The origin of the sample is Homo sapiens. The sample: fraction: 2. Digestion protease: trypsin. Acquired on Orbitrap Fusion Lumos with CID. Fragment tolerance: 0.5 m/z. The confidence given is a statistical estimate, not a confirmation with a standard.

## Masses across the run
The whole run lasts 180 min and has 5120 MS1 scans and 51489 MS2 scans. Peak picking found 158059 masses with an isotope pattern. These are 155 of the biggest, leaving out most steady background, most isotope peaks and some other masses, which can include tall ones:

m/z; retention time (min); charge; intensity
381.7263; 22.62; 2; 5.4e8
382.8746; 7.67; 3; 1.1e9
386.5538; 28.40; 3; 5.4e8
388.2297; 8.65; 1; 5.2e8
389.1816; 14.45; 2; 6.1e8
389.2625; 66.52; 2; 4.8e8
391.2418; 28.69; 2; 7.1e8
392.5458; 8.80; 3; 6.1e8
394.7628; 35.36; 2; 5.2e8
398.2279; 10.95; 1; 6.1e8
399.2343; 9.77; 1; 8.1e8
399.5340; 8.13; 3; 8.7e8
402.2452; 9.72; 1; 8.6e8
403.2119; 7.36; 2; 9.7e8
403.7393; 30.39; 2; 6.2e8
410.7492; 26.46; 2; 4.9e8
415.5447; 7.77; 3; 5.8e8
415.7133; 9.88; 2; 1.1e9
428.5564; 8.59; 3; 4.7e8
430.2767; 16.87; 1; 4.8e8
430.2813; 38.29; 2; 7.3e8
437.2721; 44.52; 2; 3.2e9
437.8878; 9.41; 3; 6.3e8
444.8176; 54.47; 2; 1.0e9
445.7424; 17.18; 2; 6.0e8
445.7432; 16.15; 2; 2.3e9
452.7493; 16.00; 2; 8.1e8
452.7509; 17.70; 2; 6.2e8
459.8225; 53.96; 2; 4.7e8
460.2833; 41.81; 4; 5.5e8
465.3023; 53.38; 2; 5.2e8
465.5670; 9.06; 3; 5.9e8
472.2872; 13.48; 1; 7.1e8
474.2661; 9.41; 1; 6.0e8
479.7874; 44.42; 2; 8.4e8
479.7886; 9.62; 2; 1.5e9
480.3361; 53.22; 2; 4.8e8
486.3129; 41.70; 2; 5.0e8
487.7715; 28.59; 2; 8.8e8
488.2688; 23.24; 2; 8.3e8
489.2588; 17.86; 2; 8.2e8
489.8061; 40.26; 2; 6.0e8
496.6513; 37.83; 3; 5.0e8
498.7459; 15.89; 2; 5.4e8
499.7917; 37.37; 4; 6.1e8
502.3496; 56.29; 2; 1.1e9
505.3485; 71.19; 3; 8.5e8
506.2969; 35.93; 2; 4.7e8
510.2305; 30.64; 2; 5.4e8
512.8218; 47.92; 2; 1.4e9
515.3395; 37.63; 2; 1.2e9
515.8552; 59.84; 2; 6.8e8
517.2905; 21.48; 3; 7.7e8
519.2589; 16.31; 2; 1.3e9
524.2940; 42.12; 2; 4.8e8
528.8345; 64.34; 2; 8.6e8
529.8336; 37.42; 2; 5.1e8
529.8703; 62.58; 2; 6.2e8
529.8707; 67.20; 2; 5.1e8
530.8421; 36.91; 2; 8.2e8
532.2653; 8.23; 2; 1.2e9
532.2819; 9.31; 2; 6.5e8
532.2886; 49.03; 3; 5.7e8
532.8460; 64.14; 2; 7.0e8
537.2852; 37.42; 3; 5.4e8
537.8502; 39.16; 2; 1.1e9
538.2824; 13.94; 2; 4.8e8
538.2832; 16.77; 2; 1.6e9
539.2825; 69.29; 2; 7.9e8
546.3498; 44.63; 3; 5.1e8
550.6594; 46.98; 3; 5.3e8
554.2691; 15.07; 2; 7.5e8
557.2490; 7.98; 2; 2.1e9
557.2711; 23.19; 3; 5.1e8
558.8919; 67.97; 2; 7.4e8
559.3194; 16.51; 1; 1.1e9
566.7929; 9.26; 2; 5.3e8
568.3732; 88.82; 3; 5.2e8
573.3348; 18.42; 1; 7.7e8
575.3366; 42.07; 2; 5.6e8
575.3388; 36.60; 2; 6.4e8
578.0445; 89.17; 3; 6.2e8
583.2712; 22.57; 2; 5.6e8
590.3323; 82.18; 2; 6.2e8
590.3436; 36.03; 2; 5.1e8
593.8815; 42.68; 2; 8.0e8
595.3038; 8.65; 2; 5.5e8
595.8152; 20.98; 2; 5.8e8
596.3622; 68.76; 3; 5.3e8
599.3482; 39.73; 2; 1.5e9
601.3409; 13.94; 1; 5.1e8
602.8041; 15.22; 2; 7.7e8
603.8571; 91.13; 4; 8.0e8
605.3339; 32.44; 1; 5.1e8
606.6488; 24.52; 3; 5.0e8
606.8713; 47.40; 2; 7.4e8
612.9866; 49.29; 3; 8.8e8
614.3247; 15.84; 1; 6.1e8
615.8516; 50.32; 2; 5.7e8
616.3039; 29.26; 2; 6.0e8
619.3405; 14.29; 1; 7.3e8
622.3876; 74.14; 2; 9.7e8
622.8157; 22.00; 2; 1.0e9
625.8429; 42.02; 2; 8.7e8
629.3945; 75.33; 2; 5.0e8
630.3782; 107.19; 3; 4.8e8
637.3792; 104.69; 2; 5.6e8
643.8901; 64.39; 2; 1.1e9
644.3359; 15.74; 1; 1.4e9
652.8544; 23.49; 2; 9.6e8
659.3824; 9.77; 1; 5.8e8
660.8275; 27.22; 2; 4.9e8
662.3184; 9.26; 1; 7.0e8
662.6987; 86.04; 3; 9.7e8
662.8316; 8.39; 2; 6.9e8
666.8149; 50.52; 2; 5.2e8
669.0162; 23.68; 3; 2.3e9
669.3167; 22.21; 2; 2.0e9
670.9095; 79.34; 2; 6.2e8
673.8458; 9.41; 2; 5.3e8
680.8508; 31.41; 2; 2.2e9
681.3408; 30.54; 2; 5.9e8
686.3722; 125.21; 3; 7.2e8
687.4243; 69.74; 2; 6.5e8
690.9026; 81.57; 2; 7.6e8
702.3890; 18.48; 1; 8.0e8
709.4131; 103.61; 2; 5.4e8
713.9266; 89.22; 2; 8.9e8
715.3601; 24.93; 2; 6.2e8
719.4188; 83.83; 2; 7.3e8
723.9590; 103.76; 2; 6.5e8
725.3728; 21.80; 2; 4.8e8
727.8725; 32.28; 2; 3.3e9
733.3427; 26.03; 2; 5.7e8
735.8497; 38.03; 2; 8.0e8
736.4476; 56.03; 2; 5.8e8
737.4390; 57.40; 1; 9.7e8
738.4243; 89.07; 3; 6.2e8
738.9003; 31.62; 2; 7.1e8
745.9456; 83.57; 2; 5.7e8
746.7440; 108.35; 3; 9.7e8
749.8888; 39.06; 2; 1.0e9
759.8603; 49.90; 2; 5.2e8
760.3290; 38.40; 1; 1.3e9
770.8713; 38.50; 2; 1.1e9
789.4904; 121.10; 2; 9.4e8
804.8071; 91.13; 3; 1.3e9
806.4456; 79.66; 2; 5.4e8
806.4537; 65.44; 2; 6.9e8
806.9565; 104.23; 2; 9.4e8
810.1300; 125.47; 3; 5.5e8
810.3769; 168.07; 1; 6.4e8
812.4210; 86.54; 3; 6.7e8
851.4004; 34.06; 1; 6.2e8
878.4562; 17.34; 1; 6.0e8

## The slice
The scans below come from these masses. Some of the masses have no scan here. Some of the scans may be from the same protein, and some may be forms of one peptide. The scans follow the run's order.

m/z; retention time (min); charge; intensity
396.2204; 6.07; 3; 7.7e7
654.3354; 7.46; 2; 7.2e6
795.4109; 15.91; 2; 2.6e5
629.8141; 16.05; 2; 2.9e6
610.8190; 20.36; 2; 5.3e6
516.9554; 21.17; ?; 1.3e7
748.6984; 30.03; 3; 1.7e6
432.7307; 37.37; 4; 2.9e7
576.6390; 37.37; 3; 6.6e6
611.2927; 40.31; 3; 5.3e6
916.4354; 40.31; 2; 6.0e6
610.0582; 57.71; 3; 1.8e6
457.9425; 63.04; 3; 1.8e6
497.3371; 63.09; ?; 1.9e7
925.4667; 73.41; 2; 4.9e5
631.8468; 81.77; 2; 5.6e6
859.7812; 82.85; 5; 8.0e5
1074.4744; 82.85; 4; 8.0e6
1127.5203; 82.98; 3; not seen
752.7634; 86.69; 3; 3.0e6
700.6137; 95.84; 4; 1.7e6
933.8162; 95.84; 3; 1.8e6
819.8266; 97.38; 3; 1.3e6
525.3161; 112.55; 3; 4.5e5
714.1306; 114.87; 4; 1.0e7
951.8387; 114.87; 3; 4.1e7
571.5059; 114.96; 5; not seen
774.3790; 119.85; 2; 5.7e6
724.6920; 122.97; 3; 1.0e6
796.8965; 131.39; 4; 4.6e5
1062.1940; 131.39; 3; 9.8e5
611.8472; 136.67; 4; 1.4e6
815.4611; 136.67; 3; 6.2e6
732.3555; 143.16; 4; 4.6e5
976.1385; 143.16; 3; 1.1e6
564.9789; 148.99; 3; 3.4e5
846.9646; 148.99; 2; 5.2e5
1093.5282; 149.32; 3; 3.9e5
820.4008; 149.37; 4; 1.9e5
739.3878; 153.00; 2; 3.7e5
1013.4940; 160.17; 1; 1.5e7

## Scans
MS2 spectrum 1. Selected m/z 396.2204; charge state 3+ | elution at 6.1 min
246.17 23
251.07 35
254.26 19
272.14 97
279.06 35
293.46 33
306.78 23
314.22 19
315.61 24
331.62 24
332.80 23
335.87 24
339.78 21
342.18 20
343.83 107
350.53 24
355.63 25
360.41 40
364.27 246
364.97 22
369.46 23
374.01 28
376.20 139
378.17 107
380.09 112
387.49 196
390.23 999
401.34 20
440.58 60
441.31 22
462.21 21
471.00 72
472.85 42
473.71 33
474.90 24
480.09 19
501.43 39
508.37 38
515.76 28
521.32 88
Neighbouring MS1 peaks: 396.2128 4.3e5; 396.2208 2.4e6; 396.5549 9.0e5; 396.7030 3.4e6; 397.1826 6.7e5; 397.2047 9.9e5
Potential peptides:
1. (+229.16)-RDEERPR 90%
Fragment annotation: y2 272.14, y5^2+ 343.83, b4^2+ 380.09, prec-H2O^3+ 390.23, b2 501.43

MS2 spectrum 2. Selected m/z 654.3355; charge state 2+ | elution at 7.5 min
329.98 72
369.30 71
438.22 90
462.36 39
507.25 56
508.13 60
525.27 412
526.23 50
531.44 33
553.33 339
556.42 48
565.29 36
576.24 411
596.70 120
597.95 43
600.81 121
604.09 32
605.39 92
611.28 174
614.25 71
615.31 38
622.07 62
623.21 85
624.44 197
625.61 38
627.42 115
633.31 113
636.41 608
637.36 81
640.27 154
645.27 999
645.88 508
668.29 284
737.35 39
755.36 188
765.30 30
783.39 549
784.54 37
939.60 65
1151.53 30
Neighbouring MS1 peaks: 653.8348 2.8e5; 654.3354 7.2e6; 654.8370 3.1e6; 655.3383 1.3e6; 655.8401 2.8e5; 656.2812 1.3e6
Potential peptides:
1. (+229.16)-HADDDRPPR 99%
Fragment annotation: y3 369.30, b2 438.22, y4-H2O 507.25, y4 525.27, y4 M+1 526.23, b3 553.33, y5-NH3 623.21, y5 640.27, prec-H2O^2+ 645.27, b4 668.29, y6-H2O 737.35, y6 755.36, b5-H2O 765.30, b5 783.39, b5 M+1 784.54, b6 939.60

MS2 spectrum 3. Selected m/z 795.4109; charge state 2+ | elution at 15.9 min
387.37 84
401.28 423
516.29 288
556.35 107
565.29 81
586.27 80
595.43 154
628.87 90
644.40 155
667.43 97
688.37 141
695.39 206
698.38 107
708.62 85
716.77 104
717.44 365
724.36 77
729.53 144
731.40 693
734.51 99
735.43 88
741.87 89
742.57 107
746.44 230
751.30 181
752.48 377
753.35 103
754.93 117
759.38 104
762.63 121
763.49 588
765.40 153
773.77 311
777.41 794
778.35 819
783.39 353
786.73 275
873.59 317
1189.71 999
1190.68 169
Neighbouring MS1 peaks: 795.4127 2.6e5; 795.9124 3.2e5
Potential peptides:
1. (+229.16)-EENDK(+229.16)DPER 95%
Fragment annotation: y3 401.28, y4 516.29, b6^2+ 595.43, b8^2+ 708.62, b4 717.44, prec-H2O^2+ 786.73, y5 873.59, b6 1189.71, b6 M+1 1190.68

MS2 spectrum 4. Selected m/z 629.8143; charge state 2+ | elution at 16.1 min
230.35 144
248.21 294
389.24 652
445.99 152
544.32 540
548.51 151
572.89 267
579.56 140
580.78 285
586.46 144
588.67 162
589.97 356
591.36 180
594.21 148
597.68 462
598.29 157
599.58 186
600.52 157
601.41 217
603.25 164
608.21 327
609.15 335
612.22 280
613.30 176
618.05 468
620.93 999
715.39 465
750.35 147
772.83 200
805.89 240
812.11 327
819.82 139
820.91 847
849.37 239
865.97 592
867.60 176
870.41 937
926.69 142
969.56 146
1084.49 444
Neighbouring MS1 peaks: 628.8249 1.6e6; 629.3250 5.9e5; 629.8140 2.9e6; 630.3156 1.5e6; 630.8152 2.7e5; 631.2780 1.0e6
Potential peptides:
1. (+229.16)-GQEGPGDVDR 99%
Fragment annotation: y3 389.24, b3 544.32, b4 601.41, prec-H2O^2+ 620.93, y7 715.39, b7 870.41, b8 969.56, b9 1084.49

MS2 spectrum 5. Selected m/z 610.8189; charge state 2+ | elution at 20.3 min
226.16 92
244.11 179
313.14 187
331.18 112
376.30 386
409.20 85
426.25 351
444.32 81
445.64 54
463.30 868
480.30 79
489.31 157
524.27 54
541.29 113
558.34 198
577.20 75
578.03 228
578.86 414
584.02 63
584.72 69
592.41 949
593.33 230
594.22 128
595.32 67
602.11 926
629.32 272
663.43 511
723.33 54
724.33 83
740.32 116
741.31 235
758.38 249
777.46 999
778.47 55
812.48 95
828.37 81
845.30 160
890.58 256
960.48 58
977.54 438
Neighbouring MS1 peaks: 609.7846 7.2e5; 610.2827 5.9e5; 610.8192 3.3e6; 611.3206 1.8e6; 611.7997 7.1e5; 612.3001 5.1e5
Potential peptides:
1. NESLNAESK(+229.16) 99%
Fragment annotation: b2-H2O 226.16, b2 244.11, b3-H2O 313.14, b3 331.18, y1 376.30, b4-H2O 426.25, b4 444.32, y6^2+ 445.64, y2 463.30, y7-H2O^2+ 480.30, y7^2+ 489.31, b5-NH3 541.29, b5 558.34, y3 592.41, y3 M+1 593.33, prec-H2O^2+ 602.11, b6 629.32, y4 663.43, b7-H2O 740.32, b7-NH3 741.31, b7 758.38, y5 777.46, y5 M+1 778.47, b8-NH3 828.37, b8 845.30, y6 890.58, y7-NH3 960.48, y7 977.54

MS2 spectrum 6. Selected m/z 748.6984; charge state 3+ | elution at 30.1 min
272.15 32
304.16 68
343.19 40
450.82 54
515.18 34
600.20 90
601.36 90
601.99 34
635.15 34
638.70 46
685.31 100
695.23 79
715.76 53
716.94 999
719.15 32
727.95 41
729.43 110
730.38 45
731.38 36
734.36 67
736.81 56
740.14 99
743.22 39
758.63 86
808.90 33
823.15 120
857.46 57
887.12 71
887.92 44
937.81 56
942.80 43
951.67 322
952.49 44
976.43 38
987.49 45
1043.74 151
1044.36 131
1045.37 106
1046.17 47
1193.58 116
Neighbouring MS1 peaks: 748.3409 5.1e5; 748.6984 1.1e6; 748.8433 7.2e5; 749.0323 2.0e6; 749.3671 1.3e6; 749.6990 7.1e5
Potential peptides:
1. (+229.16)-QQREEEATWQEQEAPR 99%
Fragment annotation: y2 272.15, y3 343.19, b5^2+ 450.82, y5 600.20, b9-H2O^2+ 685.31, y6 729.43, y6 M+1 730.38, b10^2+ 758.63, b11^2+ 823.15, y7 857.46, b12^2+ 887.12, b13^2+ 951.67, y8 1043.74

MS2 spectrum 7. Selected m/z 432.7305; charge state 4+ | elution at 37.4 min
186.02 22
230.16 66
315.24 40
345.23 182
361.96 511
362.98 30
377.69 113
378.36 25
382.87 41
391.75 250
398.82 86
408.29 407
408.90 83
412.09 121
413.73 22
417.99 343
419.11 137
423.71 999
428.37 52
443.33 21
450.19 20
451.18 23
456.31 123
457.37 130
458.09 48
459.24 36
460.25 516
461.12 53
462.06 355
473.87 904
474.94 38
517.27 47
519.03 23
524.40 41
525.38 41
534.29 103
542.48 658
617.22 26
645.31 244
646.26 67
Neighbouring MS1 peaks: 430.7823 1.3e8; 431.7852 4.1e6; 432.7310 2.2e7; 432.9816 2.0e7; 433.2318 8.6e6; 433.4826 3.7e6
Potential peptides:
1. (+229.16)-DDGQHMWRPK(+229.16) 99%
Fragment annotation: b1 345.23, y6^3+ 361.96, b5^2+ 391.75, y4^2+ 408.29, y8^3+ 423.71, y2-NH3 or y9-H2O^3+ 456.31, b6^2+ 457.37, b2 460.25, b2 M+1 461.12, y9^3+ 462.06, y5^2+ 473.87, b3 517.27, y6^2+ 542.48, b4 645.31, b4 M+1 646.26

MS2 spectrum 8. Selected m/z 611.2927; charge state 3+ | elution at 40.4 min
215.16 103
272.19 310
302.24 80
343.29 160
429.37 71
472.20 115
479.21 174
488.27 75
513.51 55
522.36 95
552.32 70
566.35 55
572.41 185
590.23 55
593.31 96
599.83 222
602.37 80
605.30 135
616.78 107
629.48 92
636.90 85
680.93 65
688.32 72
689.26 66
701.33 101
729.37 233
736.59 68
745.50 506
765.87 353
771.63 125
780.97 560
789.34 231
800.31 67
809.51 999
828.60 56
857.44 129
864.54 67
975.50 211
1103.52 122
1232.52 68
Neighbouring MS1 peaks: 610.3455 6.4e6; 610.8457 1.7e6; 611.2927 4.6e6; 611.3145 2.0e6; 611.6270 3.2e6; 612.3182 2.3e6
Relative to scan 6, this peptide measures about 412.22 Da lighter. Recurring here: that scan's y2, y3, y6 and y7. Shifted by that mass, divided by the ion's charge: scan 6's b10^2+ to 552.32 (b7^2+ here), b11^2+ to 616.78 (b8^2+ here), b12^2+ to 680.93 (b9^2+ here), b13^2+ to 745.50 (b10^2+ here).
Potential peptides:
1. (+229.16)-EEEATWQEQEAPR 99%
Fragment annotation: y2 272.19, y3 343.29, y7^2+ 429.37, y4 472.20, b6-H2O^2+ 479.21, b2 488.27, y8^2+ 522.36, b7^2+ 552.32, prec-H2O^3+ 605.30, b8^2+ 616.78, b9^2+ 680.93, b4 688.32, y6 729.37, b10-H2O^2+ 736.59, b10^2+ 745.50, b11^2+ 780.97, b5 789.34, y7 857.44, b6 975.50, b7 1103.52, b8 1232.52

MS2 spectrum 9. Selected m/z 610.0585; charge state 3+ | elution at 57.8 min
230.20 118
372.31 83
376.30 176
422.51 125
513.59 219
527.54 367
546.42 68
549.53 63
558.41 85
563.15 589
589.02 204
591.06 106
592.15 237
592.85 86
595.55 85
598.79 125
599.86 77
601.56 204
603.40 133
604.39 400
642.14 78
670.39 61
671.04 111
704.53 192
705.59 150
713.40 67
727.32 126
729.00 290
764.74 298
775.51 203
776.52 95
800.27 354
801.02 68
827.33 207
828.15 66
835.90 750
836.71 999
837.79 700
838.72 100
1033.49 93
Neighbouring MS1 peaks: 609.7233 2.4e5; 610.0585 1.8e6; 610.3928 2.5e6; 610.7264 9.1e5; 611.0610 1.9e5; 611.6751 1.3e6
Potential peptides:
1. (+229.16)-AAGK(+229.16)GPLATGGIK(+229.16) 99%
Fragment annotation: b2 372.31, y1 376.30, b5^2+ 422.51, b7^2+ 527.54, y3 546.42, b8^2+ 563.15, y4 603.40, prec-H2O^3+ 604.39, b10^2+ 642.14, b11^2+ 670.39, y5 704.53, b12^2+ 727.32, y11^2+ 729.00, y12^2+ 764.74, y6 775.51, y6 M+1 776.52

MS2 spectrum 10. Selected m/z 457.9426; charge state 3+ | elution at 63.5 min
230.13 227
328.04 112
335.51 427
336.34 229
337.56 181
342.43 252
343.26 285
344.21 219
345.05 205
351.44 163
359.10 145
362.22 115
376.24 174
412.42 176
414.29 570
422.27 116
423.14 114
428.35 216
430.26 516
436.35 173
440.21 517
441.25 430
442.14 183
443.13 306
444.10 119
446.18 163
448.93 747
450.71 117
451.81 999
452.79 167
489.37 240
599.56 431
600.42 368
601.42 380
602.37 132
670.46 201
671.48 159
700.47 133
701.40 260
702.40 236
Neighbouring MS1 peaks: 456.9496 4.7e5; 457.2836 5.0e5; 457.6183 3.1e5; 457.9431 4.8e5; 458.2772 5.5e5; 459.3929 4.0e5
Potential peptides: none found

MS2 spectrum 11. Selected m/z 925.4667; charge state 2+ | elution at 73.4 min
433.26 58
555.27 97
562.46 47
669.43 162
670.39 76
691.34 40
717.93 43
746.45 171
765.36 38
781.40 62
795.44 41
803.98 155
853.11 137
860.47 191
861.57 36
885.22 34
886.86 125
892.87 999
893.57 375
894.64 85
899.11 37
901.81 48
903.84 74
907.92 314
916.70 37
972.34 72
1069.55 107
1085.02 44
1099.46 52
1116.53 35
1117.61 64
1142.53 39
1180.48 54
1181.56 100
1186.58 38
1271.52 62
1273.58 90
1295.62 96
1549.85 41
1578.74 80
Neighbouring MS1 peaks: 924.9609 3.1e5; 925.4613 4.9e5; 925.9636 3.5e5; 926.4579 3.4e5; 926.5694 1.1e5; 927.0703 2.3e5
Potential peptides:
1. (+229.16)-AYLSSGGGFPEGPEPR 90%
Fragment annotation: y5 555.27, y7 781.40, prec-H2O^2+ 916.70, b9 1069.55, y11 1099.46, y12 1186.58, y13 1273.58, b11 1295.62, y15 1549.85, b14 1578.74

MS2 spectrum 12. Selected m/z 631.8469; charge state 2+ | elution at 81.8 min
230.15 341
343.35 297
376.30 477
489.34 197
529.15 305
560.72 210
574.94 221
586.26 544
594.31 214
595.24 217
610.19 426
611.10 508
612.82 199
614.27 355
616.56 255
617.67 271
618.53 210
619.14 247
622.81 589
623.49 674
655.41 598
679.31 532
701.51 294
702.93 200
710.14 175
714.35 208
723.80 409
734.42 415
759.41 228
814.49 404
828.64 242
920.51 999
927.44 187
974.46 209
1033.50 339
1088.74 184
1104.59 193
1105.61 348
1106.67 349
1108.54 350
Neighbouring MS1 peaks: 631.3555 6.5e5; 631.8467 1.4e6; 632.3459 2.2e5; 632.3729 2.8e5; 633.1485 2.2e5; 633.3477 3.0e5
Potential peptides:
1. (+229.16)-LWTAIC(+57.02)NR 90%
Fragment annotation: b1 343.35, prec-H2O^2+ 622.81, b4 701.51, y6 734.42, b5 814.49, y7 920.51, b6 974.46, b7 1088.74

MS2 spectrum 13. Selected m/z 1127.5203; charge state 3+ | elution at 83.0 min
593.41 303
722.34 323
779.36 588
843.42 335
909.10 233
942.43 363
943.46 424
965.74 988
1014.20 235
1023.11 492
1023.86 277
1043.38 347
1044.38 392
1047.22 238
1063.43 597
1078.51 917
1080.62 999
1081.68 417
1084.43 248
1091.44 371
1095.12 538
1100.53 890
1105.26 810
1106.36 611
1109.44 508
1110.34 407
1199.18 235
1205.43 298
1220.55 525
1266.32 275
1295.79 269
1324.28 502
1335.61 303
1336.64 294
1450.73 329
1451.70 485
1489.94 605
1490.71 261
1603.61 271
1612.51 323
Potential peptides: unknown

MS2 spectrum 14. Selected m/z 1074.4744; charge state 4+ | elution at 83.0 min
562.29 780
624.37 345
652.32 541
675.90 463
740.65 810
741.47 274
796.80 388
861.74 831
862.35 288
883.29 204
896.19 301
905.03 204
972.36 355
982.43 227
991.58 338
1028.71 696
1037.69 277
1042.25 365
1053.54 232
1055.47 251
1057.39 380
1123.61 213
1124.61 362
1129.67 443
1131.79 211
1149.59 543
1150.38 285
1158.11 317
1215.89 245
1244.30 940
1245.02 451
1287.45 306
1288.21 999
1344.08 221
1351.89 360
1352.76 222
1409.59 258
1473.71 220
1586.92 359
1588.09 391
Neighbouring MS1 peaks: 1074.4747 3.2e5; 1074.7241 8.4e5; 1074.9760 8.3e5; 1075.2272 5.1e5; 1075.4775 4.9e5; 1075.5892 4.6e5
Potential peptides:
1. (+229.16)-DLGHPVEEEDELESGDQEDEDDESEDPGK(+229.16)DLDHI 90%
Fragment annotation: y8^2+ 562.29, b4 652.32, b10^2+ 675.90, b11^2+ 740.65, b12^2+ 796.80, b13^2+ 861.74, b14^2+ 905.03, b17^2+ 1055.47, y8 1123.61, y18^2+ 1158.11, y19^2+ 1215.89, y20^2+ 1244.30, y21^2+ 1287.45, y22^2+ 1351.89, b26^2+ 1586.92

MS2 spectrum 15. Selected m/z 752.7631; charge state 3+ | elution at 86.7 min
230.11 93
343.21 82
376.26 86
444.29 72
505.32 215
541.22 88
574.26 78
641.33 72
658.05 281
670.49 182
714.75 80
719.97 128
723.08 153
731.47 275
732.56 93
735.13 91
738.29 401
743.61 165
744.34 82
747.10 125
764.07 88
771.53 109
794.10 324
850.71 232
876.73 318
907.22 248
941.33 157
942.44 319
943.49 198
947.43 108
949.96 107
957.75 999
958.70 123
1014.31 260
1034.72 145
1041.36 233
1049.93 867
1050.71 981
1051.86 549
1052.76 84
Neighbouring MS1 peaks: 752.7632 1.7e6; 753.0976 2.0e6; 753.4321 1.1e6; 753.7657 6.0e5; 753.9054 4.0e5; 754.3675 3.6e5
Potential peptides:
1. (+229.16)-LTLLTC(+57.02)QVRPNPEEK(+229.16) 99%
Fragment annotation: b1 343.21, y1 376.26, b2 444.29, y2 505.32, b9^2+ 658.05, b4 670.49, y4 731.47, y4 M+1 732.56, y10^2+ 743.61, prec-H2O^3+ 747.10, b5 771.53, y11^2+ 794.10, y12^2+ 850.71, b13^2+ 876.73, y13^2+ 907.22, b14^2+ 941.33, y6 942.44, y6 M+1 943.49, y14^2+ 957.75

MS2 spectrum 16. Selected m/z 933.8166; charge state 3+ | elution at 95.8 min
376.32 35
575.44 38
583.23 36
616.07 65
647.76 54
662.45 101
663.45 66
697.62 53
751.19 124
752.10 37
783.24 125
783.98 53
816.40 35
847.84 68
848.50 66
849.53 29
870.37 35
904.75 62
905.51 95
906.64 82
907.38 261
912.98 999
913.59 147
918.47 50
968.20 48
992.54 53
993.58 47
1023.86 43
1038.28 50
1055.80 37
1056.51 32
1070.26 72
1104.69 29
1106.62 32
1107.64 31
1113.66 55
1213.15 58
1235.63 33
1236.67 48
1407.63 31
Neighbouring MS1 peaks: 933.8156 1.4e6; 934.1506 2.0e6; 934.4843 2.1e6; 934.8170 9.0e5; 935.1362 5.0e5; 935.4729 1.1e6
Potential peptides:
1. (+229.16)-M(+15.99)K(+229.16)PWFEVGDENSGWSAQK(+229.16) 99%
Fragment annotation: y1 376.32, y3 575.44, y4 662.45, b9^2+ 783.24, y5 848.50, y5 M+1 849.53, b11^2+ 904.75, y6 905.51, y7 992.54, y8 1106.62, y9 1235.63, y11 1407.63

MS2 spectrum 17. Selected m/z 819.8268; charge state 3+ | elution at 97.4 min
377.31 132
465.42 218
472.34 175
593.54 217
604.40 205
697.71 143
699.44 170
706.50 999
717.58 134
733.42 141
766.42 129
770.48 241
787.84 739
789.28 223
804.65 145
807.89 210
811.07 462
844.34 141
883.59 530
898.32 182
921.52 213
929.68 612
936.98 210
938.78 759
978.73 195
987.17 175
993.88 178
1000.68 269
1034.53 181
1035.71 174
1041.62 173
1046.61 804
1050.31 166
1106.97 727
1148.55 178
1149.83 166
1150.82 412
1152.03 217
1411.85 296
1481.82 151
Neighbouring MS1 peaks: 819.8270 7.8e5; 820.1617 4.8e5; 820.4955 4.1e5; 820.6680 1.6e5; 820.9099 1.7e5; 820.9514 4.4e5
Potential peptides:
1. (+229.16)-ELINALYPEGQAPVK(+229.16)K(+229.16) 99%
Fragment annotation: y4^2+ or y9-H2O^3+ 465.42, b2 472.34, y7^2+ 593.54, b4 699.44, y9^2+ 706.50, y2 733.42, b5 770.48, y10^2+ 787.84, b13-H2O^2+ 804.65, y11^2+ 844.34, b6 883.59, y4 929.68, y13^2+ 936.98, y14^2+ 993.88, y5 1000.68, b7 1046.61, y15^2+ 1050.31, y9 1411.85

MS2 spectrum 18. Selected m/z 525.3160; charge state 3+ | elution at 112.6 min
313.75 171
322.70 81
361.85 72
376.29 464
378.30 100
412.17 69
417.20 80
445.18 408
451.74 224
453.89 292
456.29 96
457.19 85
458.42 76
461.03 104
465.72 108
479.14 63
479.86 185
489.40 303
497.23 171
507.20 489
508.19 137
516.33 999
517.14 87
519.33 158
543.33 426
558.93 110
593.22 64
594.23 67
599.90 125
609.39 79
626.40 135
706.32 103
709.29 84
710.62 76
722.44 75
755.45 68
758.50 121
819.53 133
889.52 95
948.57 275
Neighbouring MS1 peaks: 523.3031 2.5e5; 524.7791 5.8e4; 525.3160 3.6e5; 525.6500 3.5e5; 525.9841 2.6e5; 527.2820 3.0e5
Potential peptides:
1. (+229.16)-LDTFLEHIK(+229.16) 99%
Fragment annotation: y3^2+ 313.75, y1 376.29, y4^2+ 378.30, b6-H2O^2+ 465.72, y2 489.40, prec-H2O^3+ 519.33, b7^2+ 543.33, y7^2+ 558.93, b8^2+ 599.90, y3-NH3 609.39, y3 626.40, b4 706.32, y4 755.45, b5 819.53, b6 948.57

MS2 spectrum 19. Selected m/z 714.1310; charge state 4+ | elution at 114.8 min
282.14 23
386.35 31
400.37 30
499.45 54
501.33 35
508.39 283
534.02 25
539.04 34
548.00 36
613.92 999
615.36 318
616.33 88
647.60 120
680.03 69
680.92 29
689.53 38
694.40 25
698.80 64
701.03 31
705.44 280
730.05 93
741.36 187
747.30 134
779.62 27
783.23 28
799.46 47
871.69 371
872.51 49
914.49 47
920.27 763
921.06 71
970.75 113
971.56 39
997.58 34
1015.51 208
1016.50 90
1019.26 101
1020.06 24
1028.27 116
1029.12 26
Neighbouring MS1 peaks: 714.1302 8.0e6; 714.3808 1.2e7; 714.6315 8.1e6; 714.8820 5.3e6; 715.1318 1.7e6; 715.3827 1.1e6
Potential peptides:
1. (+229.16)-ASLNPSDTPPSVVNEDFLHDLK(+229.16) 90%
Fragment annotation: b3 501.33, b8^2+ 508.39, y14^3+ 613.92, b4 615.36, b4 M+1 616.33, y15^3+ 647.60, b12-H2O^2+ 689.53, b5-H2O 694.40, y10^2+ 730.05, y4 741.36, y18^3+ 747.30, y11^2+ 779.62, b6 799.46, y13^2+ 871.69, b7 914.49, y14^2+ 920.27, y15^2+ 970.75, b8-H2O 997.58, b8 1015.51, b8 M+1 1016.50, y16-H2O^2+ 1019.26, y16^2+ 1028.27

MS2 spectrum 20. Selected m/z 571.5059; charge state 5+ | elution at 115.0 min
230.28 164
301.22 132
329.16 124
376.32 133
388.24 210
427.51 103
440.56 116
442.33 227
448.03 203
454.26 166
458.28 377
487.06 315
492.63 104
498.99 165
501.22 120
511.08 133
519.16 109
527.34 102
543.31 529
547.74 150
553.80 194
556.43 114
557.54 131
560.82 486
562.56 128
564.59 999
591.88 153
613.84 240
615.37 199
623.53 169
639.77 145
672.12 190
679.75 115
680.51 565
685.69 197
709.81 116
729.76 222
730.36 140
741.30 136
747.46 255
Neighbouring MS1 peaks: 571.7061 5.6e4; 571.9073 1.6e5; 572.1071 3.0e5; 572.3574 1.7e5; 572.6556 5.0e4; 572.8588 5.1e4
Potential peptides:
1. (+229.16)-ASLNPSDTPPSVVNEDFLHDLK(+229.16) 99%
Fragment annotation: b1 301.22, y1 376.32, b2 388.24, b3 or y6^2+ 501.22, b4 615.37, y8^2+ 623.53, y9^2+ 680.51, y4 741.30

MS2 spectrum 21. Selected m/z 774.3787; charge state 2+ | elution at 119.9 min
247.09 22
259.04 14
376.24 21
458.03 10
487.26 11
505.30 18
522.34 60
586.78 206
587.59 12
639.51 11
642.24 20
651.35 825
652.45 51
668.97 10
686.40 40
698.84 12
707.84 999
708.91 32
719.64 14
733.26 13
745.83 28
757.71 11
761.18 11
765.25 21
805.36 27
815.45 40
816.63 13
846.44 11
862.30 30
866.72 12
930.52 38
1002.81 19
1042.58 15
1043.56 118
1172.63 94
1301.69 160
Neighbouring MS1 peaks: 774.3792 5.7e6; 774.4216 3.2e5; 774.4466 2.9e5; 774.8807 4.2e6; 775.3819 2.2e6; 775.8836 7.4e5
Potential peptides:
1. (+229.16)-DIDIEDLEELD 99%
Fragment annotation: y2 247.09, y3 376.24, b4 686.40, prec-H2O^2+ 765.25, b5 815.45, b5 M+1 816.63, y7 862.30, b6 930.52, b7 1043.56, b8 1172.63, b9 1301.69

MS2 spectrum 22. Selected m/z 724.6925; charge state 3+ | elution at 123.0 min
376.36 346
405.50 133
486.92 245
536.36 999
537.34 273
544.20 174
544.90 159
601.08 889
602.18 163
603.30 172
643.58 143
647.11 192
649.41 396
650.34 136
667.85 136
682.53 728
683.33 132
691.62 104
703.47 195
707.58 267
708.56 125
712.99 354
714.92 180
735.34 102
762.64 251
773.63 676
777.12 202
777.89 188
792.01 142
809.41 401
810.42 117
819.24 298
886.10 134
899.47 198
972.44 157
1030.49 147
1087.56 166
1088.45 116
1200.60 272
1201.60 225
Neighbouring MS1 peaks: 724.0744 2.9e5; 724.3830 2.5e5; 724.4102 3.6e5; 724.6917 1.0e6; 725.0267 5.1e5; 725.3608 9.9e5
Potential peptides:
1. (+229.16)-YNDNFFGLYC(+57.02)IC(+57.02)K(+229.16) 99%
Fragment annotation: y1 376.36, y4^2+ 405.50, y5^2+ 486.92, y2 536.36, y2 M+1 537.34, b7^2+ 544.20, b8^2+ 601.08, y3 649.41, y3 M+1 650.34, b9^2+ 682.53, b10^2+ 762.64, y4 809.41, y4 M+1 810.42, b11^2+ 819.24, y5 972.44, b6 1030.49, b7 1087.56, b7 M+1 1088.45, b8 1200.60, b8 M+1 1201.60

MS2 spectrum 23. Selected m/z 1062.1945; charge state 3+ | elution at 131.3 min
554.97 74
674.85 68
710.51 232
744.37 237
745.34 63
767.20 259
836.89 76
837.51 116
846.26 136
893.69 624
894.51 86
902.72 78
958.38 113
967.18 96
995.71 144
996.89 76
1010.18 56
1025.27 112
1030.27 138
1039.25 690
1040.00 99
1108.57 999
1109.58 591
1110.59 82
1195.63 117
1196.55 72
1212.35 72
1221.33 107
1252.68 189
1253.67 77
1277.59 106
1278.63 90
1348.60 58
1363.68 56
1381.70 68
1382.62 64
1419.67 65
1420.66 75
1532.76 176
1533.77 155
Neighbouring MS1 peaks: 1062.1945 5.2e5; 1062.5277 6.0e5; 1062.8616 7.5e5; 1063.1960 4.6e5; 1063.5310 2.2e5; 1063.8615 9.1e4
Potential peptides:
1. (+229.16)-DTPTESSC(+57.02)AVAAIGTLEGSPPGISTSFFR 90%
Fragment annotation: y10^2+ 554.97, b11^2+ 674.85, b12^2+ 710.51, y6 744.37, y6 M+1 745.34, b15-H2O^2+ 836.89, b15^2+ 846.26, b16-H2O^2+ 893.69, b16^2+ 902.72, b17^2+ 967.18, b18^2+ or y20-NH3^2+ 995.71, b19^2+ 1039.25, y10 1108.57, y10 M+1 1109.58, y11 1195.63, y11 M+1 1196.55, b23-H2O^2+ 1212.35, b23^2+ 1221.33, y12 1252.68, y12 M+1 1253.67, b10 1277.59, b10 M+1 1278.63, b11 1348.60, y13-H2O 1363.68, y13 1381.70, y13 M+1 1382.62, b12 1419.67, y28^2+ 1420.66, b13 1532.76, b13 M+1 1533.77

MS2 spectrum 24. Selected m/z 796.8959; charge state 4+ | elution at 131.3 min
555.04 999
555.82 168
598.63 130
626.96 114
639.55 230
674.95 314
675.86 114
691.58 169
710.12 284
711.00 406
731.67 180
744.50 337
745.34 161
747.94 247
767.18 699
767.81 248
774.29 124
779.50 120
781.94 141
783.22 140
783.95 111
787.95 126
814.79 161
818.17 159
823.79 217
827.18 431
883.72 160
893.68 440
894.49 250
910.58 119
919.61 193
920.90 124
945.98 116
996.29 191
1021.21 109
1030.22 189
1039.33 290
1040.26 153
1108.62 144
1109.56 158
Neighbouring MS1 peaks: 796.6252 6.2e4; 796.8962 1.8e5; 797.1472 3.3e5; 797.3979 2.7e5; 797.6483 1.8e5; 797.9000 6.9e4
Same neutral mass as scan 23, at another charge and at about the same time. Recurring here: that scan's b11^2+, y6, y10 and y10^2+.
Potential peptides:
1. (+229.16)-DTPTESSC(+57.02)AVAAIGTLEGSPPGISTSFFR 90%
Fragment annotation: y10^2+ 555.04, y12^2+ 626.96, b11^2+ 674.95, y13^2+ 691.58, y6 744.50, y6 M+1 745.34, y14^2+ 747.94, y16^2+ 827.18, y17^2+ 883.72, b16-H2O^2+ 893.68, b19^2+ or y21^2+ 1039.33, y10 1108.62

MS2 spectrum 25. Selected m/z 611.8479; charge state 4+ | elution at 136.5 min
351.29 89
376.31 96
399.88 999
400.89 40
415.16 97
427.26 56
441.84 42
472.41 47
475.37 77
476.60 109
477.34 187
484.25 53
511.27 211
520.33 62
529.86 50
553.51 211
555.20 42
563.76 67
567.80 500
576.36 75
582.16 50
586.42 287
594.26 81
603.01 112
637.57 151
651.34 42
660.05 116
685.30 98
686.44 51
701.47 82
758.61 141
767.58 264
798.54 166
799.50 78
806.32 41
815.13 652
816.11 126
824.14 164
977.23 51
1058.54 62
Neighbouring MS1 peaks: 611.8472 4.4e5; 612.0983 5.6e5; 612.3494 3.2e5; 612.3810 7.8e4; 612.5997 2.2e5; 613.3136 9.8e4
Potential peptides:
1. (+229.16)-SGLVVEEDLFNTLPPEVK(+229.16) 99%
Fragment annotation: y4^2+ 351.29, y1 376.31, y5^2+ 399.88, y2 475.37, y9^2+ 637.57, b10^2+ 660.05, y4 701.47, b12-H2O^2+ 758.61, b12^2+ 767.58, y5 798.54, y5 M+1 799.50, b13-H2O^2+ 815.13, b13^2+ 824.14, b8 1058.54

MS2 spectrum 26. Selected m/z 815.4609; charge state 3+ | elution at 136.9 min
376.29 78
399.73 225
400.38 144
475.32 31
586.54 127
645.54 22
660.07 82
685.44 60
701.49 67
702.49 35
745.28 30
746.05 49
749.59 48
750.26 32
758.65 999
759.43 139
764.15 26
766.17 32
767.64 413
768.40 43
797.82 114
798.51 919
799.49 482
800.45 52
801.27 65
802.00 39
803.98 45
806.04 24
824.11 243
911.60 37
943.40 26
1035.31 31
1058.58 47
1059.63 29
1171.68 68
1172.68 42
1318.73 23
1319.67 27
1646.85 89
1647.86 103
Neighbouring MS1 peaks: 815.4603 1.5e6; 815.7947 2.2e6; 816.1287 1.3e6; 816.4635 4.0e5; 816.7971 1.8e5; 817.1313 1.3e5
Same neutral mass as scan 25, in a different charge state and at about the same time. Recurring here: that scan's b10^2+, b12^2+, b13^2+, y1, y2, y4, y5 and y5^2+.
Potential peptides:
1. (+229.16)-SGLVVEEDLFNTLPPEVK(+229.16) 99%
Fragment annotation: y1 376.29, y5^2+ 399.73, y2 475.32, b9^2+ or b4 586.54, b10^2+ 660.07, b5 685.44, y4 701.49, y4 M+1 702.49, b12-H2O^2+ 758.65, b12^2+ 767.64, y5 798.51, y5 M+1 799.49, b13^2+ 824.11, y6 911.60, b7 943.40, b17^2+ 1035.31, b8 1058.58, b8 M+1 1059.63, b9 1171.68, b9 M+1 1172.68, b10 1318.73, b13 1646.85, b13 M+1 1647.86

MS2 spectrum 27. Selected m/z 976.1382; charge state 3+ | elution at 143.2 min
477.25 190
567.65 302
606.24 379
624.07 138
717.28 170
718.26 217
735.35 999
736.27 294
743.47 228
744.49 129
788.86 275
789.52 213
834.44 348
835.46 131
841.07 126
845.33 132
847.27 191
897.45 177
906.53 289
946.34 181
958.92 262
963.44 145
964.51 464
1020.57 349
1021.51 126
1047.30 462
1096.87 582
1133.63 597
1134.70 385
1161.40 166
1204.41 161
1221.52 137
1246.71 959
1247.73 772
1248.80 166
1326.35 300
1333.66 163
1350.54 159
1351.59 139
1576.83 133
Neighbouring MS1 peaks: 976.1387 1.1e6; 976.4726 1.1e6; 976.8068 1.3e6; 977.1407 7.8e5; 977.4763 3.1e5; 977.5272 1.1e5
Potential peptides:
1. (+229.16)-ALDTLYNIISNEEEEEVEENSTR 99%
Fragment annotation: y4 477.25, y5 606.24, b9^2+ 624.07, y6-H2O 717.28, y6-NH3 718.26, y6 735.35, y6 M+1 736.27, b5 743.47, b5 M+1 744.49, y7 834.44, y7 M+1 835.46, y14^2+ 841.07, y15^2+ 897.45, b6 906.53, y8-NH3 946.34, y8 963.44, b7 1020.57, b7 M+1 1021.51, b16^2+ 1047.30, b17^2+ 1096.87, b8 1133.63, b8 M+1 1134.70, b18^2+ 1161.40, y10 1221.52, b9 1246.71, b9 M+1 1247.73, b21^2+ 1326.35, b10 1333.66, y11 1350.54, y11 M+1 1351.59, b12 1576.83

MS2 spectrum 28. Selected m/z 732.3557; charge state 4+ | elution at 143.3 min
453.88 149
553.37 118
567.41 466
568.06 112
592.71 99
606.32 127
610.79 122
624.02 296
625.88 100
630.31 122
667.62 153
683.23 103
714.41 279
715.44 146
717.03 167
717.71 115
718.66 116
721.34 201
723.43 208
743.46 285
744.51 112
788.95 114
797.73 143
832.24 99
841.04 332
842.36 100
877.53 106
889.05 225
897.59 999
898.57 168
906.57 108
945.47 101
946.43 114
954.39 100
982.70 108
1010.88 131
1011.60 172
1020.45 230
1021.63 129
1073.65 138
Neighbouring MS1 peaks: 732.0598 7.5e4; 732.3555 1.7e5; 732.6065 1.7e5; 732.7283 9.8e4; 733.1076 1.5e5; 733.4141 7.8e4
Same neutral mass as scan 27, in a different charge state and at about the same time. Recurring here: scan 27's b5, b6, b7, y5, y14^2+ and y15^2+.
Potential peptides:
1. (+229.16)-ALDTLYNIISNEEEEEVEENSTR 90%
Fragment annotation: b8^2+ 567.41, y5 606.32, b4 630.31, b5 743.46, b5 M+1 744.51, y14^2+ 841.04, y15^2+ 897.59, b6 906.57, y8-NH3 946.43, y16^2+ 954.39, b15^2+ 982.70, y17^2+ 1010.88, b7 1020.45, b7 M+1 1021.63

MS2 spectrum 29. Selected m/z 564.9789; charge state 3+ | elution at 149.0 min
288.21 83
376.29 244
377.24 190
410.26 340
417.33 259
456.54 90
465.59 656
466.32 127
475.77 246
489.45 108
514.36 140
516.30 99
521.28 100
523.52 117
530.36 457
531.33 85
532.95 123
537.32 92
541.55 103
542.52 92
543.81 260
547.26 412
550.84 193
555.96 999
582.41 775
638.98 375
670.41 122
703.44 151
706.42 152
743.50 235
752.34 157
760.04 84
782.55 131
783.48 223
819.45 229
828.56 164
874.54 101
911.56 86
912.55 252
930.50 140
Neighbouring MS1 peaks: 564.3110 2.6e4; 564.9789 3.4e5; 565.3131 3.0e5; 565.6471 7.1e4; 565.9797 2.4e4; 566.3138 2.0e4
Potential peptides:
1. (+229.16)-SIM(+15.99)ELMNVLELR 90%
Fragment annotation: y2 288.21, b5^2+ 410.26, y3 417.33, b6^2+ 475.77, y4 530.36, y4 M+1 531.33, b7^2+ 532.95, b8^2+ 582.41, b9^2+ 638.98, b10^2+ 703.44, b4 706.42, y6 743.50, b11^2+ 760.04, b5 819.45, y7 874.54

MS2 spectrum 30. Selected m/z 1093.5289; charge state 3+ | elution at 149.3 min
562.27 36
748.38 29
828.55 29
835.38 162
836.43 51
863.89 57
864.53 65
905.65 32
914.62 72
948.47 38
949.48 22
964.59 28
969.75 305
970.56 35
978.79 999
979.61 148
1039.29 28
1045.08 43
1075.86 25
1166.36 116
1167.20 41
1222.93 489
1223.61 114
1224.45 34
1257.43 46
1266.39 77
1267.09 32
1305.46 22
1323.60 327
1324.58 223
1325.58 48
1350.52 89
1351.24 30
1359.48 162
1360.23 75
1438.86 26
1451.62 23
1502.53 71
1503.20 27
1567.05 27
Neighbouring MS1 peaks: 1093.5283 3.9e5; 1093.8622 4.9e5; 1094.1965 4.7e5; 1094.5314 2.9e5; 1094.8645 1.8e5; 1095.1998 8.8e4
Potential peptides:
1. (+229.16)-EVVQELIDEYHAATQPDYISWGTQEQ 90%
Fragment annotation: y5 562.27, y6 748.38, b12^2+ 828.55, y7 835.38, y7 M+1 836.43, b13^2+ 863.89, b14-H2O^2+ 905.65, b14^2+ 914.62, y8 948.47, y8 M+1 949.48, b15-H2O^2+ 969.75, b15^2+ 978.79, b18^2+ 1166.36, b19^2+ 1222.93, b20^2+ 1266.39, y11 1323.60, y11 M+1 1324.58, b21-H2O^2+ 1350.52, b21^2+ 1359.48, y12 1451.62, b24^2+ 1502.53

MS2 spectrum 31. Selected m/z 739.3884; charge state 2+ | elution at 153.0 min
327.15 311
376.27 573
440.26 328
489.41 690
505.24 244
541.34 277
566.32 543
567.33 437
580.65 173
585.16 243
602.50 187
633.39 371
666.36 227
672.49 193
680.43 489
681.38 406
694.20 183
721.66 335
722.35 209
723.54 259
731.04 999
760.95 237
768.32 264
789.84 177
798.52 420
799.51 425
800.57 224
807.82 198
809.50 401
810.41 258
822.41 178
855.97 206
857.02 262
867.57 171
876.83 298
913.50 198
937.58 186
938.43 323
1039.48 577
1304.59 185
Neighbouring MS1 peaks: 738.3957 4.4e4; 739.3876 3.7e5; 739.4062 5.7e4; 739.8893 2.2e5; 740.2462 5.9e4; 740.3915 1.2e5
Potential peptides:
1. (+229.16)-RGPEEDRFSR 90%
Fragment annotation: y5 680.43, b5 798.52, y6 809.50, y6 M+1 810.41, b6 913.50, y7 938.43

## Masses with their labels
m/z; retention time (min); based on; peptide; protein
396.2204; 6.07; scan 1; (+229.16)-RDEERPR; EIF3A
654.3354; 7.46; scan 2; (+229.16)-HADDDRPPR; EIF3A
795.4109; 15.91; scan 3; (+229.16)-EENDK(+229.16)DPER; EIF3A
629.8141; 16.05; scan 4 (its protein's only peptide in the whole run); (+229.16)-GQEGPGDVDR; RUSC2 (rests on one peptide)
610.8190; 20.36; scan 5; NESLNAESK(+229.16); UBR7
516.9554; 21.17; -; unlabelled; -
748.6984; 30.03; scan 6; (+229.16)-QQREEEATWQEQEAPR; MICAL2
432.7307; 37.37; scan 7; (+229.16)-DDGQHMWRPK(+229.16); DGKA
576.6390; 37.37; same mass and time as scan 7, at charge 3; (+229.16)-DDGQHMWRPK(+229.16); DGKA
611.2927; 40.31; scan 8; (+229.16)-EEEATWQEQEAPR; MICAL2
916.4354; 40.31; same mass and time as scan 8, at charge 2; (+229.16)-EEEATWQEQEAPR; MICAL2
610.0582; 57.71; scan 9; (+229.16)-AAGK(+229.16)GPLATGGIK(+229.16); TMA7
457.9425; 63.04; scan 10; unlabelled; -
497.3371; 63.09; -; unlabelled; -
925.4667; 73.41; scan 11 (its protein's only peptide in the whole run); (+229.16)-AYLSSGGGFPEGPEPR; ARVCF (rests on one peptide)
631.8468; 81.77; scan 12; (+229.16)-LWTAIC(+57.02)NR; ASAP3
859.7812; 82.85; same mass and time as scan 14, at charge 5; (+229.16)-DLGHPVEEEDELESGDQEDEDDESEDPGK(+229.16)DLDHI; USO1
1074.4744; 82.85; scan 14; (+229.16)-DLGHPVEEEDELESGDQEDEDDESEDPGK(+229.16)DLDHI; USO1
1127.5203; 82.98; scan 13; unlabelled; -
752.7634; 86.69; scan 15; (+229.16)-LTLLTC(+57.02)QVRPNPEEK(+229.16); ASAP3
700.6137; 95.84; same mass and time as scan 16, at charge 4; (+229.16)-M(+15.99)K(+229.16)PWFEVGDENSGWSAQK(+229.16); USO1
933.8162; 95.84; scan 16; (+229.16)-M(+15.99)K(+229.16)PWFEVGDENSGWSAQK(+229.16); USO1
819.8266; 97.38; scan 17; (+229.16)-ELINALYPEGQAPVK(+229.16)K(+229.16); TAGLN2
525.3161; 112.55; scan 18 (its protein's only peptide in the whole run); (+229.16)-LDTFLEHIK(+229.16); ZNF341 (rests on one peptide)
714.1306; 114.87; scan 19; (+229.16)-ASLNPSDTPPSVVNEDFLHDLK(+229.16); AGPS
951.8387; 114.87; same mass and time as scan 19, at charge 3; (+229.16)-ASLNPSDTPPSVVNEDFLHDLK(+229.16); AGPS
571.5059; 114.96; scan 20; (+229.16)-ASLNPSDTPPSVVNEDFLHDLK(+229.16); AGPS
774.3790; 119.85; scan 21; (+229.16)-DIDIEDLEELD; EIF3A
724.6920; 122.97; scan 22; (+229.16)-YNDNFFGLYC(+57.02)IC(+57.02)K(+229.16); UBR7
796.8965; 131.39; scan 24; (+229.16)-DTPTESSC(+57.02)AVAAIGTLEGSPPGISTSFFR; a variant or close relative of MICAL2
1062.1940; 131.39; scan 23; (+229.16)-DTPTESSC(+57.02)AVAAIGTLEGSPPGISTSFFR; a variant or close relative of MICAL2
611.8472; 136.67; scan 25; (+229.16)-SGLVVEEDLFNTLPPEVK(+229.16); LRRC8A
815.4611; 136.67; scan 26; (+229.16)-SGLVVEEDLFNTLPPEVK(+229.16); LRRC8A
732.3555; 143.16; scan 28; (+229.16)-ALDTLYNIISNEEEEEVEENSTR; USO1
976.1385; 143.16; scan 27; (+229.16)-ALDTLYNIISNEEEEEVEENSTR; USO1
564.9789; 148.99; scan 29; (+229.16)-SIM(+15.99)ELMNVLELR; SMC3
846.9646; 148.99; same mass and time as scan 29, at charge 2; (+229.16)-SIM(+15.99)ELMNVLELR; SMC3
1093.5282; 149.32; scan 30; (+229.16)-EVVQELIDEYHAATQPDYISWGTQEQ; TUBG2
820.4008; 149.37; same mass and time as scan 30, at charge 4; (+229.16)-EVVQELIDEYHAATQPDYISWGTQEQ; TUBG2
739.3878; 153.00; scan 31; (+229.16)-RGPEEDRFSR; EIF3A
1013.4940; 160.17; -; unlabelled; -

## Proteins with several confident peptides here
- Scans 1, 2, 3, 21 and 31: 5 peptides of Eukaryotic translation initiation factor 3 subunit A (EIF3A, Q14152). These scans cover residues 655-665, 932-938, 970-979, 1011-1019 and 1217-1225 of its 1382 residues.
- Scans 5 and 22: 2 peptides of Putative E3 ubiquitin-protein ligase UBR7 (UBR7, Q8N806). These scans cover residues 126-138 and 275-283 of its 425 residues.
- Scans 6, 8, 23 and 24: 3 peptides of [F-actin]-monooxygenase MICAL2 (MICAL2, O94851) or of its close relatives.
- Scans 12 and 15: 2 peptides of Arf-GAP with SH3 domain, ANK repeat and PH domain-containing protein 3 (ASAP3, Q8TDY4). These scans cover residues 346-360 and 551-558 of its 903 residues.
- Scans 14, 16, 27 and 28: 3 peptides of General vesicular transport factor p115 (USO1, O60763). These scans cover residues 82-104, 259-276 and 929-962 of its 962 residues.